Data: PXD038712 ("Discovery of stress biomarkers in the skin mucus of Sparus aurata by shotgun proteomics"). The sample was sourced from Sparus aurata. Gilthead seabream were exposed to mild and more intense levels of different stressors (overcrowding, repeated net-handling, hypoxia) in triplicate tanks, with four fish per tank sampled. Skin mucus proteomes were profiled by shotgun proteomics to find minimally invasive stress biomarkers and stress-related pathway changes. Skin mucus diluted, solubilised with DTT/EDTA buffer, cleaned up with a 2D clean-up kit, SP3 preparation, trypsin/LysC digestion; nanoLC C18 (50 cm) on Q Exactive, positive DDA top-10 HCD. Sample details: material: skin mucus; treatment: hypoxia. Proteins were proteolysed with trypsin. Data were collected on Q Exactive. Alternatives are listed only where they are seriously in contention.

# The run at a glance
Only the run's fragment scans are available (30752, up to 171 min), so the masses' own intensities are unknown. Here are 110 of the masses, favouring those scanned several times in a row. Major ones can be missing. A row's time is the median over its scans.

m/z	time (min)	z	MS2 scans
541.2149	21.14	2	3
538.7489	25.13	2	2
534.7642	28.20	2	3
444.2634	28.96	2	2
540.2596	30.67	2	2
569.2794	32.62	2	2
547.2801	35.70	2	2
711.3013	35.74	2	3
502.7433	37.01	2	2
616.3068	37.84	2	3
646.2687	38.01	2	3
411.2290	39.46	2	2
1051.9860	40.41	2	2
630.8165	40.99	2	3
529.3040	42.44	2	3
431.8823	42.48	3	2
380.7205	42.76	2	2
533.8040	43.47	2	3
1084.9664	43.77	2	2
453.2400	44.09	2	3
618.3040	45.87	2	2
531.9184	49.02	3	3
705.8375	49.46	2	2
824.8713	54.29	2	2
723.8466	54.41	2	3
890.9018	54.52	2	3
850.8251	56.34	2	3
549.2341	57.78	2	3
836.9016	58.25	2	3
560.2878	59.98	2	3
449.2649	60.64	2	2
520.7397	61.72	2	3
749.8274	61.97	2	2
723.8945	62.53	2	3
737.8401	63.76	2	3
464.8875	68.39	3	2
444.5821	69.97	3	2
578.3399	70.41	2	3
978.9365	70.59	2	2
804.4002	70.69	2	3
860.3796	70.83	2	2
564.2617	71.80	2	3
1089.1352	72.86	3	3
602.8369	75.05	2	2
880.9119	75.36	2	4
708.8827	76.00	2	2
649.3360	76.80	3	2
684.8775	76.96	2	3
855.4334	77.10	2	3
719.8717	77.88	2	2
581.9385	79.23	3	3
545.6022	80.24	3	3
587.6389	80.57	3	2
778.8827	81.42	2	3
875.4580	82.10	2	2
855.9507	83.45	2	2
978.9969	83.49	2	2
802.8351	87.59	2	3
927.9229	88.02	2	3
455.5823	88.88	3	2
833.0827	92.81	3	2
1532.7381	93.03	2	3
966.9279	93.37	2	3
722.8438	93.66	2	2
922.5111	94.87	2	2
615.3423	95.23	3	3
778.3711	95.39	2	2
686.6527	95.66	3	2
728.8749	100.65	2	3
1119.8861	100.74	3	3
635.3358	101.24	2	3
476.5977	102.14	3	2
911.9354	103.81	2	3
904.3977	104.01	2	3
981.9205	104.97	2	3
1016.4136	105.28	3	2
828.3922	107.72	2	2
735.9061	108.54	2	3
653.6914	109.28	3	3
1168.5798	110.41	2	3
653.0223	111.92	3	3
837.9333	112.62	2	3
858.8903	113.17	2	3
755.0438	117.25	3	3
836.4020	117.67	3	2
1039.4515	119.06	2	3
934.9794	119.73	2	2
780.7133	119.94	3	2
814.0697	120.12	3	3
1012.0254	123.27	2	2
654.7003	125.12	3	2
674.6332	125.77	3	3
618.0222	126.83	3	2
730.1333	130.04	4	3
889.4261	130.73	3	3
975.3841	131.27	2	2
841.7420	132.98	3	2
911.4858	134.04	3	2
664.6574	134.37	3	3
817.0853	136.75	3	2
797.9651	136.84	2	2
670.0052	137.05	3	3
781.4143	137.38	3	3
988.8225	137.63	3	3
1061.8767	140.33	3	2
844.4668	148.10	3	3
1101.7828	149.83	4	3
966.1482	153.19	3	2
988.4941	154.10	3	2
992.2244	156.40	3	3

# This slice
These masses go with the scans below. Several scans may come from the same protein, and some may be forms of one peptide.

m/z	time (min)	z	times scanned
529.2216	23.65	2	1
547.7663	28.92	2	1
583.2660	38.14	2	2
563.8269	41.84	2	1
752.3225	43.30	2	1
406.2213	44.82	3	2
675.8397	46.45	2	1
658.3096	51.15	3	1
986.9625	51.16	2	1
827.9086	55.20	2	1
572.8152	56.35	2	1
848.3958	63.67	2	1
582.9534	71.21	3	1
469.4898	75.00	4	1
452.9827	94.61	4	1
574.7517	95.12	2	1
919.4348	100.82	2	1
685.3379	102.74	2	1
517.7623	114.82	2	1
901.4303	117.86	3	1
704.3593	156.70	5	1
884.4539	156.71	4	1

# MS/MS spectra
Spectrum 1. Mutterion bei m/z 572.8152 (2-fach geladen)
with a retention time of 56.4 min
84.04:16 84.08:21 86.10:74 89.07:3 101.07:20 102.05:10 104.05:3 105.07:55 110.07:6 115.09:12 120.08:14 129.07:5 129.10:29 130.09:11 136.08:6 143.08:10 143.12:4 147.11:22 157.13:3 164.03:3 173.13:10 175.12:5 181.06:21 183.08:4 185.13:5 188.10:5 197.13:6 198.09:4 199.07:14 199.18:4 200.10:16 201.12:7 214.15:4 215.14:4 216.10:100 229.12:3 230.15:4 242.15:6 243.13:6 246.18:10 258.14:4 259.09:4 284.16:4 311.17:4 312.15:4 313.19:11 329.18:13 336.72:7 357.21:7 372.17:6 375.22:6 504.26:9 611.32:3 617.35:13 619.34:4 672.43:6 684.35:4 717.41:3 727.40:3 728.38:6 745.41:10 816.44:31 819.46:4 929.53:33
Peak identities: 147.11 -> y1 +K, 246.18 -> y2 +V, 375.22 -> y3 +E, 504.26 -> y4 +E, 617.35 -> y5 +L, 745.41 -> y6 +Q, 816.44 -> y7 +A, 929.53 -> y8 +L, 216.10 -> b2 +SQ, 329.18 -> b3 +L, 129.10 -> y1-H2O, 130.09 -> y1-NH3, 357.21 -> y3-H2O, 727.40 -> y6-H2O, 728.38 -> y6-NH3, 198.09 -> b2-H2O, 199.07 -> b2-NH3, 311.17 -> b3-H2O, 312.15 -> b3-NH3, 188.10 -> a2, 157.13 -> internal-LA-CO, 185.13 -> internal-LA, 200.10 -> internal-AQ, 201.12 -> internal-EV-CO, 214.15 -> internal-QL-CO, 215.14 -> internal-LE-CO, 229.12 -> internal-EV, 242.15 -> internal-QL, 243.13 -> internal-LE, 259.09 -> internal-EE, 313.19 -> internal-QLA, 372.17 -> internal-LEE, 84.04 -> imm(E-H2O), 84.08 -> imm(K-NH3), 86.10 -> imm(L/I), 101.07 -> imm(Q), 102.05 -> imm(E)
Best match: SQLAQLEEVK
Match confidence: 99%
Could also be: none
Protein: Programmed cell death 6-interacting protein (pdcd6ip, A0A671U1Q6)

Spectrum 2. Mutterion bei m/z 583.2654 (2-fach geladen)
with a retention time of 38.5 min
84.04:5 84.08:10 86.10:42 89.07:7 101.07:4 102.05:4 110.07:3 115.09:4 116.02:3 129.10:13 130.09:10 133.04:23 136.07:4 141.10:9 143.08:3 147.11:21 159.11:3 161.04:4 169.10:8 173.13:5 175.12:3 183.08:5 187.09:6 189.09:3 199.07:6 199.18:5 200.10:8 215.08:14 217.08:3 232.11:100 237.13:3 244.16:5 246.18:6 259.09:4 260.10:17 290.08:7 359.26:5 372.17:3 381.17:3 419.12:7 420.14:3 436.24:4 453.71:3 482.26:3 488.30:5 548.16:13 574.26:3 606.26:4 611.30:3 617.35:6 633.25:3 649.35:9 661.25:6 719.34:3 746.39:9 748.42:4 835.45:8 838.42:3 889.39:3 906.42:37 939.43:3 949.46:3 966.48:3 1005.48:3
Peak identities: 147.11 -> y1 +K, 246.18 -> y2 +V, 359.26 -> y3 +L, 488.30 -> y4 +E, 617.35 -> y5 +E, 746.39 -> y6 +E, 906.42 -> y7 +C[Carbamidomethyl], 453.71 -> y7++, 1005.48 -> y8 +V, 260.10 -> b2 +C[Carbamidomethyl]V, 420.14 -> b3 +C[Carbamidomethyl], 129.10 -> y1-H2O, 130.09 -> y1-NH3, 889.39 -> y7-NH3, 133.04 -> a1, 232.11 -> a2, 574.26 -> prec-H2O++, 259.09 -> internal-EE, 290.08 -> internal-C[Carbamidomethyl]E, 372.17 -> internal-EEL, 419.12 -> internal-C[Carbamidomethyl]EE, 548.16 -> internal-C[Carbamidomethyl]EEE, 84.04 -> imm(E-H2O), 84.08 -> imm(K-NH3), 86.10 -> imm(L/I), 102.05 -> imm(E)
Best match: C[Carbamidomethyl]VC[Carbamidomethyl]EEELVK
Match confidence: 99%
Could also be: none
Protein: Cofilin-1-like (LOC115596464, A0A671YQQ7)

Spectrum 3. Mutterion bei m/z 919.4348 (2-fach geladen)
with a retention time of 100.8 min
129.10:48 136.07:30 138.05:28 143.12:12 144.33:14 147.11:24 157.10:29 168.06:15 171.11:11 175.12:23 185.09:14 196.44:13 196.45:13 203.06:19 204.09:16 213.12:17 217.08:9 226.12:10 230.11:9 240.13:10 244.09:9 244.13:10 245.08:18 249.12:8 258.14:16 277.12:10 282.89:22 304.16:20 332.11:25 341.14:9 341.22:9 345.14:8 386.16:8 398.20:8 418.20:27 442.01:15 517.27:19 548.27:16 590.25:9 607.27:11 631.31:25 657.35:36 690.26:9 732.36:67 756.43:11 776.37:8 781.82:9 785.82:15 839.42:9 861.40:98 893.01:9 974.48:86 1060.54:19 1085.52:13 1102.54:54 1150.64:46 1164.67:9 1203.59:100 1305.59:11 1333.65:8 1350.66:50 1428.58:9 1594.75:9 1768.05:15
Peak identities: 175.12 -> y1 +R, 304.16 -> y2 +E, 418.20 -> y3 +N, 517.27 -> y4 +V, 631.31 -> y5 +N, 732.36 -> y6 +T, 861.40 -> y7 +E, 974.48 -> y8 +L, 1102.54 -> y9 +Q, 1203.59 -> y10 +T, 1350.66 -> y11 +F, 1594.75 -> y13 +DE, 157.10 -> b2 +GV, 244.13 -> b3 +S, 1085.52 -> y9-NH3, 1333.65 -> y11-NH3, 226.12 -> b3-H2O, 341.14 -> b4-H2O, 129.10 -> a2, 203.06 -> internal-SD, 217.08 -> internal-DE-CO, 230.11 -> internal-TQ, 244.09 -> internal-NE, 245.08 -> internal-DE, 249.12 -> internal-FT, 277.12 -> internal-EF, 332.11 -> internal-SDE, 345.14 -> internal-ETN
Best match: GVSDEFTQLETNVNER
Match confidence: 99%
Could also be: none
Protein: Microtubule actin crosslinking factor 1 (MACF1, A0A671XCI9)

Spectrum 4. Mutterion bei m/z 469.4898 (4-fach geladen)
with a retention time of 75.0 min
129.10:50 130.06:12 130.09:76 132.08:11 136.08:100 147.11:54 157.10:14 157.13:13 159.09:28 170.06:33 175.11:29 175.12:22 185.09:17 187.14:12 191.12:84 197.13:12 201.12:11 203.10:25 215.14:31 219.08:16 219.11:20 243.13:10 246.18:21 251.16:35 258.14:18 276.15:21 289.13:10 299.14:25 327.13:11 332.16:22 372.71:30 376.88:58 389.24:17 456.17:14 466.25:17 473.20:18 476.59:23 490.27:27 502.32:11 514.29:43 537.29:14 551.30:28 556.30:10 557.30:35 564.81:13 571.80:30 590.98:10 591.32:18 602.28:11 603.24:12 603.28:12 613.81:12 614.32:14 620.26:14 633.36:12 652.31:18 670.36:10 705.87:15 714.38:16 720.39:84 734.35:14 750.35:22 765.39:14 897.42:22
Peak identities: 147.11 -> y1 +K, 246.18 -> y2 +V, 490.27 -> y8++, 571.80 -> y9++ +Y, 473.20 -> b4, 620.26 -> b5 +F, 129.10 -> y1-H2O, 130.09 -> y1-NH3, 456.17 -> b4-NH3, 603.24 -> b5-NH3, 136.08 -> imm(Y)
Best match: KDNDFIYHDRVPEVK
Match confidence: 90%
Could also be: none
Protein: Programmed cell death 6-interacting protein (pdcd6ip, A0A671U1Q6)

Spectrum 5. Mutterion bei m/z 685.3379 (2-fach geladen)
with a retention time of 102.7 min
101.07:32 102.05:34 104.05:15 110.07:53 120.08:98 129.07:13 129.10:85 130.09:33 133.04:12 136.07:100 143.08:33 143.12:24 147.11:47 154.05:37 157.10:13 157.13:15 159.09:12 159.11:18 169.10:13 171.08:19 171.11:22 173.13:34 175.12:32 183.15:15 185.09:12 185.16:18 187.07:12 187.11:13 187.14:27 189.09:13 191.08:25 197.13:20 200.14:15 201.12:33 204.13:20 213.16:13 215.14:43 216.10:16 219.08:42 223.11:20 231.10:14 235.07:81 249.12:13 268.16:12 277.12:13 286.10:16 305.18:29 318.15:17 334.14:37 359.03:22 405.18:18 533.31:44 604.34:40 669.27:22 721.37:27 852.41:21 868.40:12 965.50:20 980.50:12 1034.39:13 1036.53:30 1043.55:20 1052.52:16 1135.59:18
Peak identities: 147.11 -> y1 +K, 204.13 -> y2 +G, 305.18 -> y3 +T, 721.37 -> y7, 852.41 -> y8 +M, 965.50 -> y9 +L, 1036.53 -> y10 +A, 1135.59 -> y11 +V, 235.07 -> b2 +SM[Oxidation], 334.14 -> b3 +V, 405.18 -> b4 +A, 129.10 -> y1-H2O, 130.09 -> y1-NH3, 187.11 -> y2-NH3, 171.08 -> b2-CH4SO, 318.15 -> internal-M[Oxidation]VA, 104.05 -> imm(M)
Best match: SM[Oxidation]VALMDTSITGK
Match confidence: 99%
Could also be: none
Protein: Zgc:136872 (LOC115565930, A0A671WMB8)

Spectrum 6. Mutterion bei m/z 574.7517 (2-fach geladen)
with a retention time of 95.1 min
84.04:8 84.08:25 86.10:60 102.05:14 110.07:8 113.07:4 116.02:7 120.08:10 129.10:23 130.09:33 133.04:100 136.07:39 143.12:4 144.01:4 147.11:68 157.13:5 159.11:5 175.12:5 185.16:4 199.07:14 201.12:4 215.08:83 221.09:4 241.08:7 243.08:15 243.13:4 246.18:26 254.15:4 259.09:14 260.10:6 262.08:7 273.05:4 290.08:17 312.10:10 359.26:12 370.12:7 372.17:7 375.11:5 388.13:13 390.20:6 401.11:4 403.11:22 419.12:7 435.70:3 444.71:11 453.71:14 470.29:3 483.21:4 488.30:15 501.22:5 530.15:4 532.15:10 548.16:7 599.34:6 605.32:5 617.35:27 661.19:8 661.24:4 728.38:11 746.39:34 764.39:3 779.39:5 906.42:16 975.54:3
Compared with scan 2, this peptide measures about 17.03 Da lighter. Shared peaks include scan 2's y1, y2, y3, y4, y5, y6, y7 and y7++. Shifted by that mass: that scan's b2 to 243.08, b3 to 403.11.
Peak identities: 147.11 -> y1 +K, 246.18 -> y2 +V, 359.26 -> y3 +L, 488.30 -> y4 +E, 617.35 -> y5 +E, 746.39 -> y6 +E, 906.42 -> y7 +C[Carbamidomethyl], 453.71 -> y7++, 243.08 -> b2 +C[Pyro-carbamidomethyl]V, 403.11 -> b3 +C[Carbamidomethyl], 532.15 -> b4 +E, 661.19 -> b5 +E, 129.10 -> y1-H2O, 130.09 -> y1-NH3, 470.29 -> y4-H2O, 599.34 -> y5-H2O, 728.38 -> y6-H2O, 444.71 -> y7-H2O++, 116.02 -> a1, 215.08 -> a2, 375.11 -> a3, 241.08 -> internal-EE-H2O, 243.13 -> internal-EL, 259.09 -> internal-EE, 260.10 -> internal-VC[Carbamidomethyl], 262.08 -> internal-C[Carbamidomethyl]E-CO, 290.08 -> internal-C[Carbamidomethyl]E, 370.12 -> internal-EEE-H2O, 372.17 -> internal-EEL, 388.13 -> internal-EEE, 401.11 -> internal-C[Carbamidomethyl]EE-H2O, 419.12 -> internal-C[Carbamidomethyl]EE, 501.22 -> internal-EEEL, 548.16 -> internal-C[Carbamidomethyl]EEE, 84.04 -> imm(E-H2O), 84.08 -> imm(K-NH3), 86.10 -> imm(L/I), 102.05 -> imm(E), 133.04 -> imm(C(cam))
Best match: C[Pyro-carbamidomethyl]VC[Carbamidomethyl]EEELVK
Match confidence: 75%
Could also be: none
Protein: Cofilin-1-like (LOC115596464, A0A671YQQ7), if the peptide is right

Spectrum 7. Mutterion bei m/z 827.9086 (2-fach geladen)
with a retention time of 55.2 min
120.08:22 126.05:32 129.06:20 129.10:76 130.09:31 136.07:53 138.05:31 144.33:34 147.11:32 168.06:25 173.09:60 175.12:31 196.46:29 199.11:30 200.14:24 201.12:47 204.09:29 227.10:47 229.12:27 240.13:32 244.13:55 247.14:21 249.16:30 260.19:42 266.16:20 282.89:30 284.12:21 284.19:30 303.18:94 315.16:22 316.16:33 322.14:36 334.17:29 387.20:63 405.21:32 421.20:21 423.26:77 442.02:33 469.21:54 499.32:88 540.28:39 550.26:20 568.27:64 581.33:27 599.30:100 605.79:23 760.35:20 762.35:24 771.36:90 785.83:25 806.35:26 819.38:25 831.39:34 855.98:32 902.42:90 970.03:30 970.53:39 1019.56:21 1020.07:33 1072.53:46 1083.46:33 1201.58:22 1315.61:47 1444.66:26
Peak identities: 175.12 -> y1 +R, 303.18 -> y2 +Q, 760.35 -> y6, 831.39 -> y7 +A, 902.42 -> y8 +A, 1072.53 -> y10 +GI, 1201.58 -> y11 +E, 1315.61 -> y13 +GG, 1444.66 -> y14 +E, 771.36 -> y15++ +P, 762.35 -> y15-H2O++, 819.38 -> prec-NH3++, 284.12 -> internal-PEG
Best match: IPEGGEGIAANEVDQR
Match confidence: 99%
Could also be: none
Protein: Microtubule actin crosslinking factor 1 (MACF1, A0A671XCI9)

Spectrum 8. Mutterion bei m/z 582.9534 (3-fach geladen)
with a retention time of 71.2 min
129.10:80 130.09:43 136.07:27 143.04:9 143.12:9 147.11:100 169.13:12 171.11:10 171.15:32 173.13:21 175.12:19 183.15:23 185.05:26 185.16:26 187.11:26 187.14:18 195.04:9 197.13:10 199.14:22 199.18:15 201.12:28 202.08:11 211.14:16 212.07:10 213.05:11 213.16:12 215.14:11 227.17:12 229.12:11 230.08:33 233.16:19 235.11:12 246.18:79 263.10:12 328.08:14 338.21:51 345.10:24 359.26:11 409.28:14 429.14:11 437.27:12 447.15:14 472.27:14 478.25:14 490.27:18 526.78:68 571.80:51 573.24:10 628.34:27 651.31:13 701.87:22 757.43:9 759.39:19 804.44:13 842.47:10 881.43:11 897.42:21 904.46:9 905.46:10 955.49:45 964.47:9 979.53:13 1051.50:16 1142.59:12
Against scan 4, the neutral mass is about 128.09 Da lighter. Shared peaks include scan 4's y1, y2, y8++ and y9++. Moved by the same mass: that scan's b4 to 345.10 (b3 here).
Peak identities: 147.11 -> y1 +K, 246.18 -> y2 +V, 472.27 -> y4 +PE, 842.47 -> y7 +DRV, 979.53 -> y8 +H, 490.27 -> y8++, 1142.59 -> y9 +Y, 571.80 -> y9++, 628.34 -> y10++ +I, 701.87 -> y11++ +F, 759.39 -> y12++ +D, 230.08 -> b2 +DN, 345.10 -> b3 +D, 129.10 -> y1-H2O, 130.09 -> y1-NH3, 212.07 -> b2-H2O, 213.05 -> b2-NH3, 328.08 -> b3-NH3, 202.08 -> a2, 136.07 -> imm(Y)
Best match: DNDFIYHDRVPEVK
Match confidence: 99%
Could also be: none
Protein: Programmed cell death 6-interacting protein (pdcd6ip, A0A671U1Q6)

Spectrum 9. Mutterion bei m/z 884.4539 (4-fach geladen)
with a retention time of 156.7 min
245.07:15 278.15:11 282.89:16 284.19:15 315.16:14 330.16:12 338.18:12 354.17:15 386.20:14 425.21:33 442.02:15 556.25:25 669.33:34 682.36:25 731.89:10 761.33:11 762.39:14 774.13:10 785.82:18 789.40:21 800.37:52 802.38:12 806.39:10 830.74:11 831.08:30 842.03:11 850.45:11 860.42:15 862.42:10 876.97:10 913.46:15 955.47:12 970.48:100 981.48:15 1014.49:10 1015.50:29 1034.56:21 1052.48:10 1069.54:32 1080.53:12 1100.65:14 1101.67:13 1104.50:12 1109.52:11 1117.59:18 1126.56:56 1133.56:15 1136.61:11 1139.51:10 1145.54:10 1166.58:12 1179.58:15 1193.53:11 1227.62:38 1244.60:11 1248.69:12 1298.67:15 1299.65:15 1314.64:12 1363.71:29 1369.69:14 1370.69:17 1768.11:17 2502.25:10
Peak identities: 338.18 -> y2 +YR, 425.21 -> y3 +S, 556.25 -> y4 +M, 669.33 -> y5 +L, 800.37 -> y6 +M, 913.46 -> y7 +I, 970.48 -> y8 +G, 1069.54 -> y9 +V, 1126.56 -> y10 +G, 1227.62 -> y11 +T, 1369.69 -> y13 +AA, 284.19 -> b3 +LAV, 862.42 -> y18-NH3++, 315.16 -> internal-ATAA, 330.16 -> internal-TLD, 1370.69 -> y13 isotope
Best match: LAVSEVVH[Oxidation]QATLDVDEAGATAAAATGVGIMLMSYR as its M+1 isotope
Match confidence: 90%
Could also be: none
Protein: Thyroxine-binding globulin (LOC115581111, A0A671VW10)

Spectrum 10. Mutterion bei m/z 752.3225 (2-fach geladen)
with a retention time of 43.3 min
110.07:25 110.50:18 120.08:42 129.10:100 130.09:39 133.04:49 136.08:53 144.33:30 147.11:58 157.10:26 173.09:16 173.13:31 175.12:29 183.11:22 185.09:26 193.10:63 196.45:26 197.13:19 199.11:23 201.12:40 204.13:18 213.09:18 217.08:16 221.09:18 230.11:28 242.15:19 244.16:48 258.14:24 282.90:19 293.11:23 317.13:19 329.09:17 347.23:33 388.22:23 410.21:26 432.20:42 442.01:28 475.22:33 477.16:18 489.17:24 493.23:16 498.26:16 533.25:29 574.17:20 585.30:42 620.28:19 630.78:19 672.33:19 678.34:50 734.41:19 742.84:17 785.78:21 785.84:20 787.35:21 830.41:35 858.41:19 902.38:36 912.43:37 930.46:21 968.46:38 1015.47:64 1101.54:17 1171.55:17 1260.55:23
Peak identities: 175.12 -> y1 +R, 498.26 -> y4 +PPE, 585.30 -> y5 +S, 787.35 -> y7 +SD, 902.38 -> y8 +D, 1015.47 -> y9 +L, 1171.55 -> y11 +GV, 489.17 -> b5, 133.04 -> imm(C(cam))
Best match: GDC[Carbamidomethyl]GVLDSDSPPER
Match confidence: 90%
Could also be: none
Protein: Si:dkey-26c10.5 (si:dkey-26c10.5, A0A671WB09)

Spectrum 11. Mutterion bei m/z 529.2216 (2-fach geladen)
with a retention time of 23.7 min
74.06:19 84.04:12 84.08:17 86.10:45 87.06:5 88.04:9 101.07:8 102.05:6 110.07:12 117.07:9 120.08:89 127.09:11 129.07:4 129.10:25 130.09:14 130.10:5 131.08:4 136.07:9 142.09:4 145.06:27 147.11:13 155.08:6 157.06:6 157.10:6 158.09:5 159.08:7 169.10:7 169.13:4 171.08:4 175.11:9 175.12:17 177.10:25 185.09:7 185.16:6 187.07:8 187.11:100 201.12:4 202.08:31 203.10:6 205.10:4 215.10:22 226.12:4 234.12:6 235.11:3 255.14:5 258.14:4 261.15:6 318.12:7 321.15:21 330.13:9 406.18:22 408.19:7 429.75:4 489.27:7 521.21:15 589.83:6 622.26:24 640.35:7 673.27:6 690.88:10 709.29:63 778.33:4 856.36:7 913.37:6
Peak identities: 175.12 -> y1 +R, 406.18 -> y3 +AC[Carbamidomethyl], 521.21 -> y4 +D, 622.26 -> y5 +T, 709.29 -> y6 +S, 856.36 -> y7 +F, 913.37 -> y8 +G, 145.06 -> b2 +SG, 202.08 -> b3 +G, 158.09 -> y1-NH3, 318.12 -> y2-NH3, 117.07 -> a2, 74.06 -> imm(T), 88.04 -> imm(D), 120.08 -> imm(F)
Best match: SGGFSTDAC[Carbamidomethyl]R
Match confidence: 99%
Could also be: none
Protein: Zgc:136872 (LOC115565930, A0A671WMB8)

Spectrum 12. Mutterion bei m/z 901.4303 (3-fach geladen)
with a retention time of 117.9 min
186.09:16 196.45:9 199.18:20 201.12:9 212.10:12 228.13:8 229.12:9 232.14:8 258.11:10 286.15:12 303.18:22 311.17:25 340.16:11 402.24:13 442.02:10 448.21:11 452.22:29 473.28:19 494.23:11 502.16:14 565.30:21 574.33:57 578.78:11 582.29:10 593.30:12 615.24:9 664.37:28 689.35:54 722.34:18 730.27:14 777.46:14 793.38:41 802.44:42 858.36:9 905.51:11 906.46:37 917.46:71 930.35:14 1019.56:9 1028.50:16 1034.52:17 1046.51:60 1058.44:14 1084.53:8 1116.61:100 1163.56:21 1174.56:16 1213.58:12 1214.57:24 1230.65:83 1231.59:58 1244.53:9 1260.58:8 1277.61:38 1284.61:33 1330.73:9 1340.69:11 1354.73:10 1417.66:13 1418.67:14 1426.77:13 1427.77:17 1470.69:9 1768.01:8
Peak identities: nothing assigned
Best match: not identified
Part of the spectrum fits: NLEHVEALQENPVNPNQIVIGYGR [z=3] - 228.13 -> b2, 232.14 -> y2, 452.22 -> y4, 494.23 -> b4, 593.30 -> b5, 664.37 -> y6, 722.34 -> b6, 777.46 -> y7, 793.38 -> b7, 905.51 -> y8, 1019.56 -> y9, 1034.52 -> b9, 1116.61 -> y10, 1230.65 -> y11, 1277.61 -> b11

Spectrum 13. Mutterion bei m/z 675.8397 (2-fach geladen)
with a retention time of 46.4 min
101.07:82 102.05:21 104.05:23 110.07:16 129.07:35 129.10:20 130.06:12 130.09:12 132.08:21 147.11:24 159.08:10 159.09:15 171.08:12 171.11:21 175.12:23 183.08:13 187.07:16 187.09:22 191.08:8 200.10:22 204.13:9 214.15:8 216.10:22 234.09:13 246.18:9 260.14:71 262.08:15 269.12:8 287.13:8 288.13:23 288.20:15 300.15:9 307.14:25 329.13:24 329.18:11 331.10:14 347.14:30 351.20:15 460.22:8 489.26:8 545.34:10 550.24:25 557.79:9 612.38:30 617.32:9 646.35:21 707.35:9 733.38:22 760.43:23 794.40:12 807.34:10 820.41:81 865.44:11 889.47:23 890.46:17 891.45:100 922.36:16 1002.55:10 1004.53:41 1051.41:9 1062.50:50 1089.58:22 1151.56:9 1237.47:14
Peak identities: 175.12 -> y1 +R, 288.20 -> y2 +L, 646.35 -> y6, 733.38 -> y7 +S, 820.41 -> y8 +S, 891.45 -> y9 +A, 1004.53 -> y10 +L, 347.14 -> b3 +MSQ, 460.22 -> b4 +L, 557.79 -> y11-H2O++, 329.13 -> b3-H2O, 191.08 -> a2, 216.10 -> internal-SGA, 329.18 -> internal-SQL, 101.07 -> imm(Q), 102.05 -> imm(E), 104.05 -> imm(M)
Best match: MSQLASSGATELR
Match confidence: 99%
Could also be: none
Protein: 26S proteasome non-ATPase regulatory subunit 5 (PSMD5, A0A671W8D0)

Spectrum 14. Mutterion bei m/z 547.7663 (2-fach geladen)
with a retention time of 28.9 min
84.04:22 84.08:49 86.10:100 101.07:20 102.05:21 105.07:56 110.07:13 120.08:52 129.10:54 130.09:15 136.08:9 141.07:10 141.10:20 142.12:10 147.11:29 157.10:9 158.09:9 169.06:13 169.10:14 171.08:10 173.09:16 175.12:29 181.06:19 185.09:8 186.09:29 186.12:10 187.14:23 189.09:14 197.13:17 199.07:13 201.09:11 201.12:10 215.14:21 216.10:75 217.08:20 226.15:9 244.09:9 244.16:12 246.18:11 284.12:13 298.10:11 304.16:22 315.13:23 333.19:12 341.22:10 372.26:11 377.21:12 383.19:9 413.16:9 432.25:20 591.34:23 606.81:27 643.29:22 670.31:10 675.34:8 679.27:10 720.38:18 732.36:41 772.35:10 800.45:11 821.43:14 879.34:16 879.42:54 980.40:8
Peak identities: 175.12 -> y1 +R, 333.19 -> y3 +SA, 432.25 -> y4 +V, 675.34 -> y6 +QD, 732.36 -> y7 +G, 879.42 -> y8 +F, 216.10 -> b2 +SQ, 158.09 -> y1-NH3, 199.07 -> b2-NH3, 84.04 -> imm(Q-NH3), 101.07 -> imm(Q), 120.08 -> imm(F)
Best match: SQFGQDVSAR
Match confidence: 99%
Could also be: none
Protein: Apolipoprotein A-IV-like (LOC115566727, A0A671WJF9)

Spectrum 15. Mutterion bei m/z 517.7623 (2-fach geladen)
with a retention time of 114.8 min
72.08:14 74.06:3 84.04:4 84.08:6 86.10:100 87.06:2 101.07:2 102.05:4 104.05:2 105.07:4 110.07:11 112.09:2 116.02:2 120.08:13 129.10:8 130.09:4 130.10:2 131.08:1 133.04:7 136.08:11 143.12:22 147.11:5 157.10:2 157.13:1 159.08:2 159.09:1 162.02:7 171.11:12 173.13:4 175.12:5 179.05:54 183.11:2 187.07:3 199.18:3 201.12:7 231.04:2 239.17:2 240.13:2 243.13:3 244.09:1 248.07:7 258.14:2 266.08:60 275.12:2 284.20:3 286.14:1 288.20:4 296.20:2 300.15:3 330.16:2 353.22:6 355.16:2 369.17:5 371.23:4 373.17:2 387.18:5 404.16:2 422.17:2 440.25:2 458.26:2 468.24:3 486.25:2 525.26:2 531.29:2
Peak identities: 179.05 -> y1 +C[Carbamidomethyl], 266.08 -> y2 +S, 422.17 -> y4 +GV, 171.11 -> b2 +GI, 284.20 -> b3 +I, 371.23 -> b4 +S, 248.07 -> y2-H2O, 404.16 -> y4-H2O, 353.22 -> b4-H2O, 143.12 -> a2, 129.10 -> internal-GV-CO, 157.10 -> internal-GV, 159.08 -> internal-EG-CO, 173.13 -> internal-IS-CO, 183.11 -> internal-IS-H2O, 187.07 -> internal-EG, 201.12 -> internal-IS, 243.13 -> internal-LE, 286.14 -> internal-EGV, 300.15 -> internal-LEG, 330.16 -> internal-SLE, 373.17 -> internal-EGVS, 387.18 -> internal-SLEG, 72.08 -> imm(V), 84.04 -> imm(E-H2O), 86.10 -> imm(L/I), 102.05 -> imm(E), 133.04 -> imm(C(cam))
Best match: GIISLEGVSC[Carbamidomethyl]
Match confidence: 99%
Could also be: none
Protein: Cofilin-1-like (LOC115596464, A0A671YQQ7)

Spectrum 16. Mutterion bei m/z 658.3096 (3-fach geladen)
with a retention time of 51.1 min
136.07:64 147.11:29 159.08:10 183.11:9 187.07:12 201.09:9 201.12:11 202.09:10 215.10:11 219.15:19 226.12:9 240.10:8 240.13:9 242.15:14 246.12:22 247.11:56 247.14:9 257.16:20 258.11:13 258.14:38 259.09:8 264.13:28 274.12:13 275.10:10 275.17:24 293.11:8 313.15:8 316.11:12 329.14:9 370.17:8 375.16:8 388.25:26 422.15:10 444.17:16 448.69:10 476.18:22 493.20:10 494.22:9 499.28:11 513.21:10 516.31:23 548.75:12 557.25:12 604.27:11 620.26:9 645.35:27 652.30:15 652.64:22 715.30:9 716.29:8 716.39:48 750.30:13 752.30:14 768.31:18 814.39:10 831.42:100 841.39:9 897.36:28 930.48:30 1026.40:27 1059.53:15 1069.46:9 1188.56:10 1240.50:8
Peak identities: 147.11 -> y1 +K, 275.17 -> y2 +Q, 388.25 -> y3 +L, 516.31 -> y4 +Q, 645.35 -> y5 +E, 716.39 -> y6 +A, 831.42 -> y7 +D, 930.48 -> y8 +V, 1059.53 -> y9 +E, 1188.56 -> y10 +E, 841.39 -> y14++, 257.16 -> y2-H2O, 258.14 -> y2-NH3, 499.28 -> y4-NH3, 814.39 -> y7-NH3, 274.12 -> b2-H2O, 275.10 -> b2-NH3, 476.18 -> b4-H2O, 604.27 -> b5-H2O, 768.31 -> b6-NH3, 897.36 -> b7-NH3, 448.69 -> b7-H2O++, 1026.40 -> b8-NH3, 513.21 -> b8-H2O++, 1240.50 -> b10-NH3, 620.26 -> b10-H2O++, 264.13 -> a2, 652.30 -> prec-H2O+++, 652.64 -> prec-NH3+++, 159.08 -> internal-DA-CO, 187.07 -> internal-DA, 201.09 -> internal-AE, 215.10 -> internal-VD, 240.10 -> internal-EQ-H2O, 242.15 -> internal-QL, 258.11 -> internal-EQ, 259.09 -> internal-EE, 293.11 -> internal-YE, 316.11 -> internal-DAE, 329.14 -> internal-AEQ, 422.15 -> internal-YEE, 444.17 -> internal-DAEQ, 494.22 -> internal-YSDK, 136.07 -> imm(Y)
Best match: QYSDKYEEVDAEQLQK
Match confidence: 99%
Could also be: none
Protein: Zgc:136872 (LOC115565930, A0A671WMB8)

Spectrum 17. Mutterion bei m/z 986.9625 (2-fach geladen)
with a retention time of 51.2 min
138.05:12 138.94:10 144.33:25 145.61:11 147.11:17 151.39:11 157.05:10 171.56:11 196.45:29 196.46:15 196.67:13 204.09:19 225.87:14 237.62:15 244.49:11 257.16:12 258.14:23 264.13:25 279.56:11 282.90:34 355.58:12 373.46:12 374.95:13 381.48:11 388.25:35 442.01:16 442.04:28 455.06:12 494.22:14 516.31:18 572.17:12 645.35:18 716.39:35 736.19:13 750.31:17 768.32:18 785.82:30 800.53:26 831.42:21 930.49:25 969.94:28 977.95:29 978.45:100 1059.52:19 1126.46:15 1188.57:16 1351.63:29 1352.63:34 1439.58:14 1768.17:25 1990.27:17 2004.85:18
The same neutral mass as scan 16, in a different charge state and at about the same time. Recurring here: scan 16's y3, y4, y5, y6, y7, y8, y9 and y10.
Peak identities: 147.11 -> y1 +K, 388.25 -> y3 +LQ, 516.31 -> y4 +Q, 645.35 -> y5 +E, 716.39 -> y6 +A, 831.42 -> y7 +D, 930.49 -> y8 +V, 1059.52 -> y9 +E, 1188.57 -> y10 +E, 1351.63 -> y11 +Y, 257.16 -> y2-H2O, 258.14 -> y2-NH3, 768.32 -> b6-NH3, 1439.58 -> b12-H2O, 264.13 -> a2, 977.95 -> prec-H2O++, 978.45 -> prec-NH3++, 494.22 -> internal-YSDK, 1352.63 -> y11 isotope
Best match: QYSDKYEEVDAEQLQK
Match confidence: 99%
Could also be: none
Protein: Zgc:136872 (LOC115565930, A0A671WMB8)

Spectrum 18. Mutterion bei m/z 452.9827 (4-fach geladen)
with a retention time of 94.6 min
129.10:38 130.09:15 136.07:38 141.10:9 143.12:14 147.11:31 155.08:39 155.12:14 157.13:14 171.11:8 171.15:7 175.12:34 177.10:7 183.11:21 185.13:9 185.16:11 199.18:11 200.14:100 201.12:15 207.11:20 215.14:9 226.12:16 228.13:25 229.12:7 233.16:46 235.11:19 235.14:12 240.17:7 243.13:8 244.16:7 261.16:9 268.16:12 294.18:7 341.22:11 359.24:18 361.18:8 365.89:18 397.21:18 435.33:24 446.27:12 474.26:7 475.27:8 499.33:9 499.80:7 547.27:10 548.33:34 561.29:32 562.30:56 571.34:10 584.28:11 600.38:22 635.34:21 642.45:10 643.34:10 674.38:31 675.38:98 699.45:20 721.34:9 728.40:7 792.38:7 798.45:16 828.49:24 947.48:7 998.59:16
Peak identities: 175.12 -> y1 +R, 584.28 -> y5, 721.34 -> y6 +H, 361.18 -> y6++, 792.38 -> y7 +A, 547.27 -> y10++ +TSL, 155.08 -> b2-H2O, 226.12 -> b3-H2O
Best match: ATAIEMVTSLAHSQHGR
Match confidence: 90%
Could also be: none
Protein: 26S proteasome non-ATPase regulatory subunit 5 (PSMD5, A0A671W8D0)

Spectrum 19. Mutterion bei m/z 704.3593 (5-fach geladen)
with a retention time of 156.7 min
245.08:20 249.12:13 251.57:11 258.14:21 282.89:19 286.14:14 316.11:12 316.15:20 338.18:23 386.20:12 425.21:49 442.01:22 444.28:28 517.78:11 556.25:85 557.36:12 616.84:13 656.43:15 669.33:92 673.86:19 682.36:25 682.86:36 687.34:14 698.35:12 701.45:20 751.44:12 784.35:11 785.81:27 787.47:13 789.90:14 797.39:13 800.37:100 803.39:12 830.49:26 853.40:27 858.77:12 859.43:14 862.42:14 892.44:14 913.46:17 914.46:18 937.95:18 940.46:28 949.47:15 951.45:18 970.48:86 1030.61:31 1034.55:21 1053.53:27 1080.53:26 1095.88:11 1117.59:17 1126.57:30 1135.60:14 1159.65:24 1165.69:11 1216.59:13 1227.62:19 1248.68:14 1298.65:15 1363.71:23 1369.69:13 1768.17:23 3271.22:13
Peak identities: 338.18 -> y2 +YR, 425.21 -> y3 +S, 556.25 -> y4 +M, 669.33 -> y5 +L, 800.37 -> y6 +M, 913.46 -> y7 +I, 970.48 -> y8 +G, 1126.57 -> y10 +GV, 1227.62 -> y11 +T, 1298.65 -> y12 +A, 1369.69 -> y13 +A, 1034.55 -> b10, 517.78 -> b10++, 1135.60 -> b11 +T, 1248.68 -> b12 +L, 1363.71 -> b13 +D, 682.36 -> b13++, 862.42 -> y18-NH3++, 1117.59 -> b11-H2O, 1216.59 -> b26-NH3++, 245.08 -> internal-DE, 258.14 -> internal-AVS, 316.11 -> internal-DEA, 316.15 -> internal-VSE, 682.86 -> b13++ isotope, 914.46 -> y7 isotope
Best match: LAVSEVVHQATLDVDEAGATAAAATGVGIMLMSYR
Match confidence: 90%
Could also be: none
Protein: Thyroxine-binding globulin (LOC115581111, A0A671VW10)

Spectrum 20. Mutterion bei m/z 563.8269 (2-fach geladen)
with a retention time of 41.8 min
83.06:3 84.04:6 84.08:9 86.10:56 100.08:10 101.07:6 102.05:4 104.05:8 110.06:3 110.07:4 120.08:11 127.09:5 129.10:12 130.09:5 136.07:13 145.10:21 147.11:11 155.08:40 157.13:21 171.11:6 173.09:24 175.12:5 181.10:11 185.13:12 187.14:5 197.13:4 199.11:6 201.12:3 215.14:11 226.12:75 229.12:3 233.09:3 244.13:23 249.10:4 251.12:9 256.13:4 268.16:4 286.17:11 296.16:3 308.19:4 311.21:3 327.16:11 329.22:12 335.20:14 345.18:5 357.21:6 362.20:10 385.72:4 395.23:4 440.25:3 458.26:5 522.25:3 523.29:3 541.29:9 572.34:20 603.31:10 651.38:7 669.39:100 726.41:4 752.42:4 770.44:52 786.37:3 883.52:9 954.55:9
Peak identities: 147.11 -> y1 +K, 362.20 -> y3 +SQ, 572.34 -> y5 +PL, 669.39 -> y6 +P, 335.20 -> y6++, 770.44 -> y7 +T, 385.72 -> y7++, 883.52 -> y8 +I, 954.55 -> y9 +A, 173.09 -> b2 +AT, 244.13 -> b3 +A, 357.21 -> b4 +I, 458.26 -> b5 +T, 129.10 -> y1-H2O, 130.09 -> y1-NH3, 345.18 -> y3-NH3, 651.38 -> y6-H2O, 752.42 -> y7-H2O, 155.08 -> b2-H2O, 226.12 -> b3-H2O, 440.25 -> b5-H2O, 145.10 -> a2, 329.22 -> a4, 157.13 -> internal-AI-CO, 171.11 -> internal-TP-CO, 181.10 -> internal-TP-H2O, 185.13 -> internal-AI, 187.14 -> internal-IT-CO, 197.13 -> internal-IT-H2O, 199.11 -> internal-TP, 201.12 -> internal-LS, 215.14 -> internal-IT, 268.16 -> internal-TAI-H2O, 286.17 -> internal-TAI, 296.16 -> internal-TPP, 308.19 -> internal-PPL, 395.23 -> internal-PPLS, 84.04 -> imm(Q-NH3), 84.08 -> imm(K-NH3), 86.10 -> imm(L/I), 101.07 -> imm(Q)
Best match: ATAITPPLSQK
Match confidence: 99%
Could also be: none
Protein: Programmed cell death 6-interacting protein (pdcd6ip, A0A671U1Q6)

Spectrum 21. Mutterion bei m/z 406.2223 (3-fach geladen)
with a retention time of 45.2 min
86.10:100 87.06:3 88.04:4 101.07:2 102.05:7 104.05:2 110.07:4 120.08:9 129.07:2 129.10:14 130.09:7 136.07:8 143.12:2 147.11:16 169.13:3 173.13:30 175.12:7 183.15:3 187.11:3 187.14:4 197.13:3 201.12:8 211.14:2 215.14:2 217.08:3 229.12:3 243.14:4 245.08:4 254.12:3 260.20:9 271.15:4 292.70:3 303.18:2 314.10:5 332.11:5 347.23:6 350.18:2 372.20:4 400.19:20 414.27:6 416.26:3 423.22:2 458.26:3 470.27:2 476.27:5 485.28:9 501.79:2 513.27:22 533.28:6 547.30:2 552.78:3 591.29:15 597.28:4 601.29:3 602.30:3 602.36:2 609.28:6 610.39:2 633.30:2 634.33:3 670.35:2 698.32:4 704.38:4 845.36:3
Peak identities: 147.11 -> y1 +K, 260.20 -> y2 +L, 347.23 -> y3 +S, 476.27 -> y4 +E, 591.29 -> y5 +D, 704.38 -> y6 +L, 271.15 -> b2 +NR, 400.19 -> b3 +E, 513.27 -> b4 +I, 129.10 -> y1-H2O, 130.09 -> y1-NH3, 458.26 -> y4-H2O, 254.12 -> b2-NH3, 87.06 -> a1, 372.20 -> a3, 485.28 -> a4, 173.13 -> internal-SL-CO, 201.12 -> internal-SL, 217.08 -> internal-ES, 229.12 -> internal-LD, 245.08 -> internal-DE, 314.10 -> internal-DES-H2O, 332.11 -> internal-DES, 86.10 -> imm(L/I), 88.04 -> imm(D), 102.05 -> imm(E)
Best match: NREILDESLK
Match confidence: 99%
Could also be: none
Protein: Programmed cell death 6-interacting protein (pdcd6ip, A0A671U1Q6)

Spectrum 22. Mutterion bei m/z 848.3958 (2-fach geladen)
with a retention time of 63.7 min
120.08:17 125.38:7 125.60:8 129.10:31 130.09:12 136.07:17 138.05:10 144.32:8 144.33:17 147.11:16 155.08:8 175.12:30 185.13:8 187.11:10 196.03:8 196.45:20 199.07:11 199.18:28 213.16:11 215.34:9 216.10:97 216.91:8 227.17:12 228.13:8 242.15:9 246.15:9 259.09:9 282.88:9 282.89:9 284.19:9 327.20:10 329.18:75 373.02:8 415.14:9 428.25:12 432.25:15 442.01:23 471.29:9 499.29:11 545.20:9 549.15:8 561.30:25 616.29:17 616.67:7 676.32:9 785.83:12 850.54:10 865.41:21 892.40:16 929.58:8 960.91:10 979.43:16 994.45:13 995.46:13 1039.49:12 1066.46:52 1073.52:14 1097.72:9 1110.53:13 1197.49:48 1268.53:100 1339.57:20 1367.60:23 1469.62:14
Peak identities: 175.12 -> y1 +R, 432.25 -> y4 +GSL, 561.30 -> y5 +E, 676.32 -> y6 +D, 892.40 -> y8 +SE, 979.43 -> y9 +S, 1066.46 -> y10 +S, 1197.49 -> y11 +M, 1268.53 -> y12 +A, 1367.60 -> y13 +V, 216.10 -> b2 +SQ, 329.18 -> b3 +L, 428.25 -> b4 +V, 499.29 -> b5 +A, 199.07 -> b2-NH3, 213.16 -> internal-LV, 242.15 -> internal-QL, 284.19 -> internal-LVA
Best match: SQLVAMSSSEDEGSLR
Match confidence: 99%
Could also be: none
Protein: Microtubule actin crosslinking factor 1 (MACF1, A0A671XCI9)

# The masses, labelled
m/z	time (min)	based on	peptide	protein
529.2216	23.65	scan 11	SGGFSTDAC[Carbamidomethyl]R	Zgc:136872 (A0A671WMB8)
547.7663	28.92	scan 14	SQFGQDVSAR	Apolipoprotein A-IV-like (A0A671WJF9)
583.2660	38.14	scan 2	C[Carbamidomethyl]VC[Carbamidomethyl]EEELVK	Cofilin-1-like (A0A671YQQ7)
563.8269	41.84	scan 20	ATAITPPLSQK	pdcd6ip
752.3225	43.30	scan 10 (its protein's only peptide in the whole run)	GDC[Carbamidomethyl]GVLDSDSPPER	si:dkey-26c10.5 (rests on one peptide)
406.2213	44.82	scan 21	NREILDESLK	pdcd6ip
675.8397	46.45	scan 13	MSQLASSGATELR	PSMD5
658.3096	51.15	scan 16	QYSDKYEEVDAEQLQK	Zgc:136872 (A0A671WMB8)
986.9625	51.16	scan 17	QYSDKYEEVDAEQLQK	Zgc:136872 (A0A671WMB8)
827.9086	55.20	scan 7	IPEGGEGIAANEVDQR	MACF1
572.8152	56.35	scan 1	SQLAQLEEVK	pdcd6ip
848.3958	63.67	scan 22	SQLVAMSSSEDEGSLR	MACF1
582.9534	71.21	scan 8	DNDFIYHDRVPEVK	pdcd6ip
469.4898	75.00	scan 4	KDNDFIYHDRVPEVK	pdcd6ip
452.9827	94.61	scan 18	ATAIEMVTSLAHSQHGR	PSMD5
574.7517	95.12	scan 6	C[Pyro-carbamidomethyl]VC[Carbamidomethyl]EEELVK (uncertain)	Cofilin-1-like (A0A671YQQ7), if the peptide is right
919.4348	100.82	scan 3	GVSDEFTQLETNVNER	MACF1
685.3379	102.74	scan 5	SM[Oxidation]VALMDTSITGK	Zgc:136872 (A0A671WMB8)
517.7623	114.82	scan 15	GIISLEGVSC[Carbamidomethyl]	Cofilin-1-like (A0A671YQQ7)
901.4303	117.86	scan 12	no label	-
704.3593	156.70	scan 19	LAVSEVVHQATLDVDEAGATAAAATGVGIMLMSYR	Thyroxine-binding globulin (A0A671VW10)
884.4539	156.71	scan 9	LAVSEVVH[Oxidation]QATLDVDEAGATAAAATGVGIMLMSYR as its M+1 isotope	Thyroxine-binding globulin (A0A671VW10)

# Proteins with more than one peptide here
- Scans 1, 4, 8, 20 and 21: 5 peptides of Programmed cell death 6-interacting protein (pdcd6ip, A0A671U1Q6). These scans cover residues 312-326, 339-349, 446-455 and 553-562 of its 935 residues.
- Scans 2 and 15: 2 peptides of Cofilin-1-like (LOC115596464, A0A671YQQ7). These scans cover residues 48-56 and 151-160 of its 160 residues. Scan 6 may belong here too.
- Scans 3, 7 and 22: 3 peptides of Microtubule actin crosslinking factor 1 (MACF1, A0A671XCI9). These scans cover residues 301-316, 582-597 and 2515-2530 of its 5711 residues.
- Scans 5, 11, 16 and 17: 3 peptides of Zgc:136872 (LOC115565930, A0A671WMB8). These scans cover residues 578-593 and 606-628 of its 736 residues.
- Scans 13 and 18: 2 peptides of 26S proteasome non-ATPase regulatory subunit 5 (PSMD5, A0A671W8D0). These scans cover residues 230-246 and 351-363 of its 509 residues.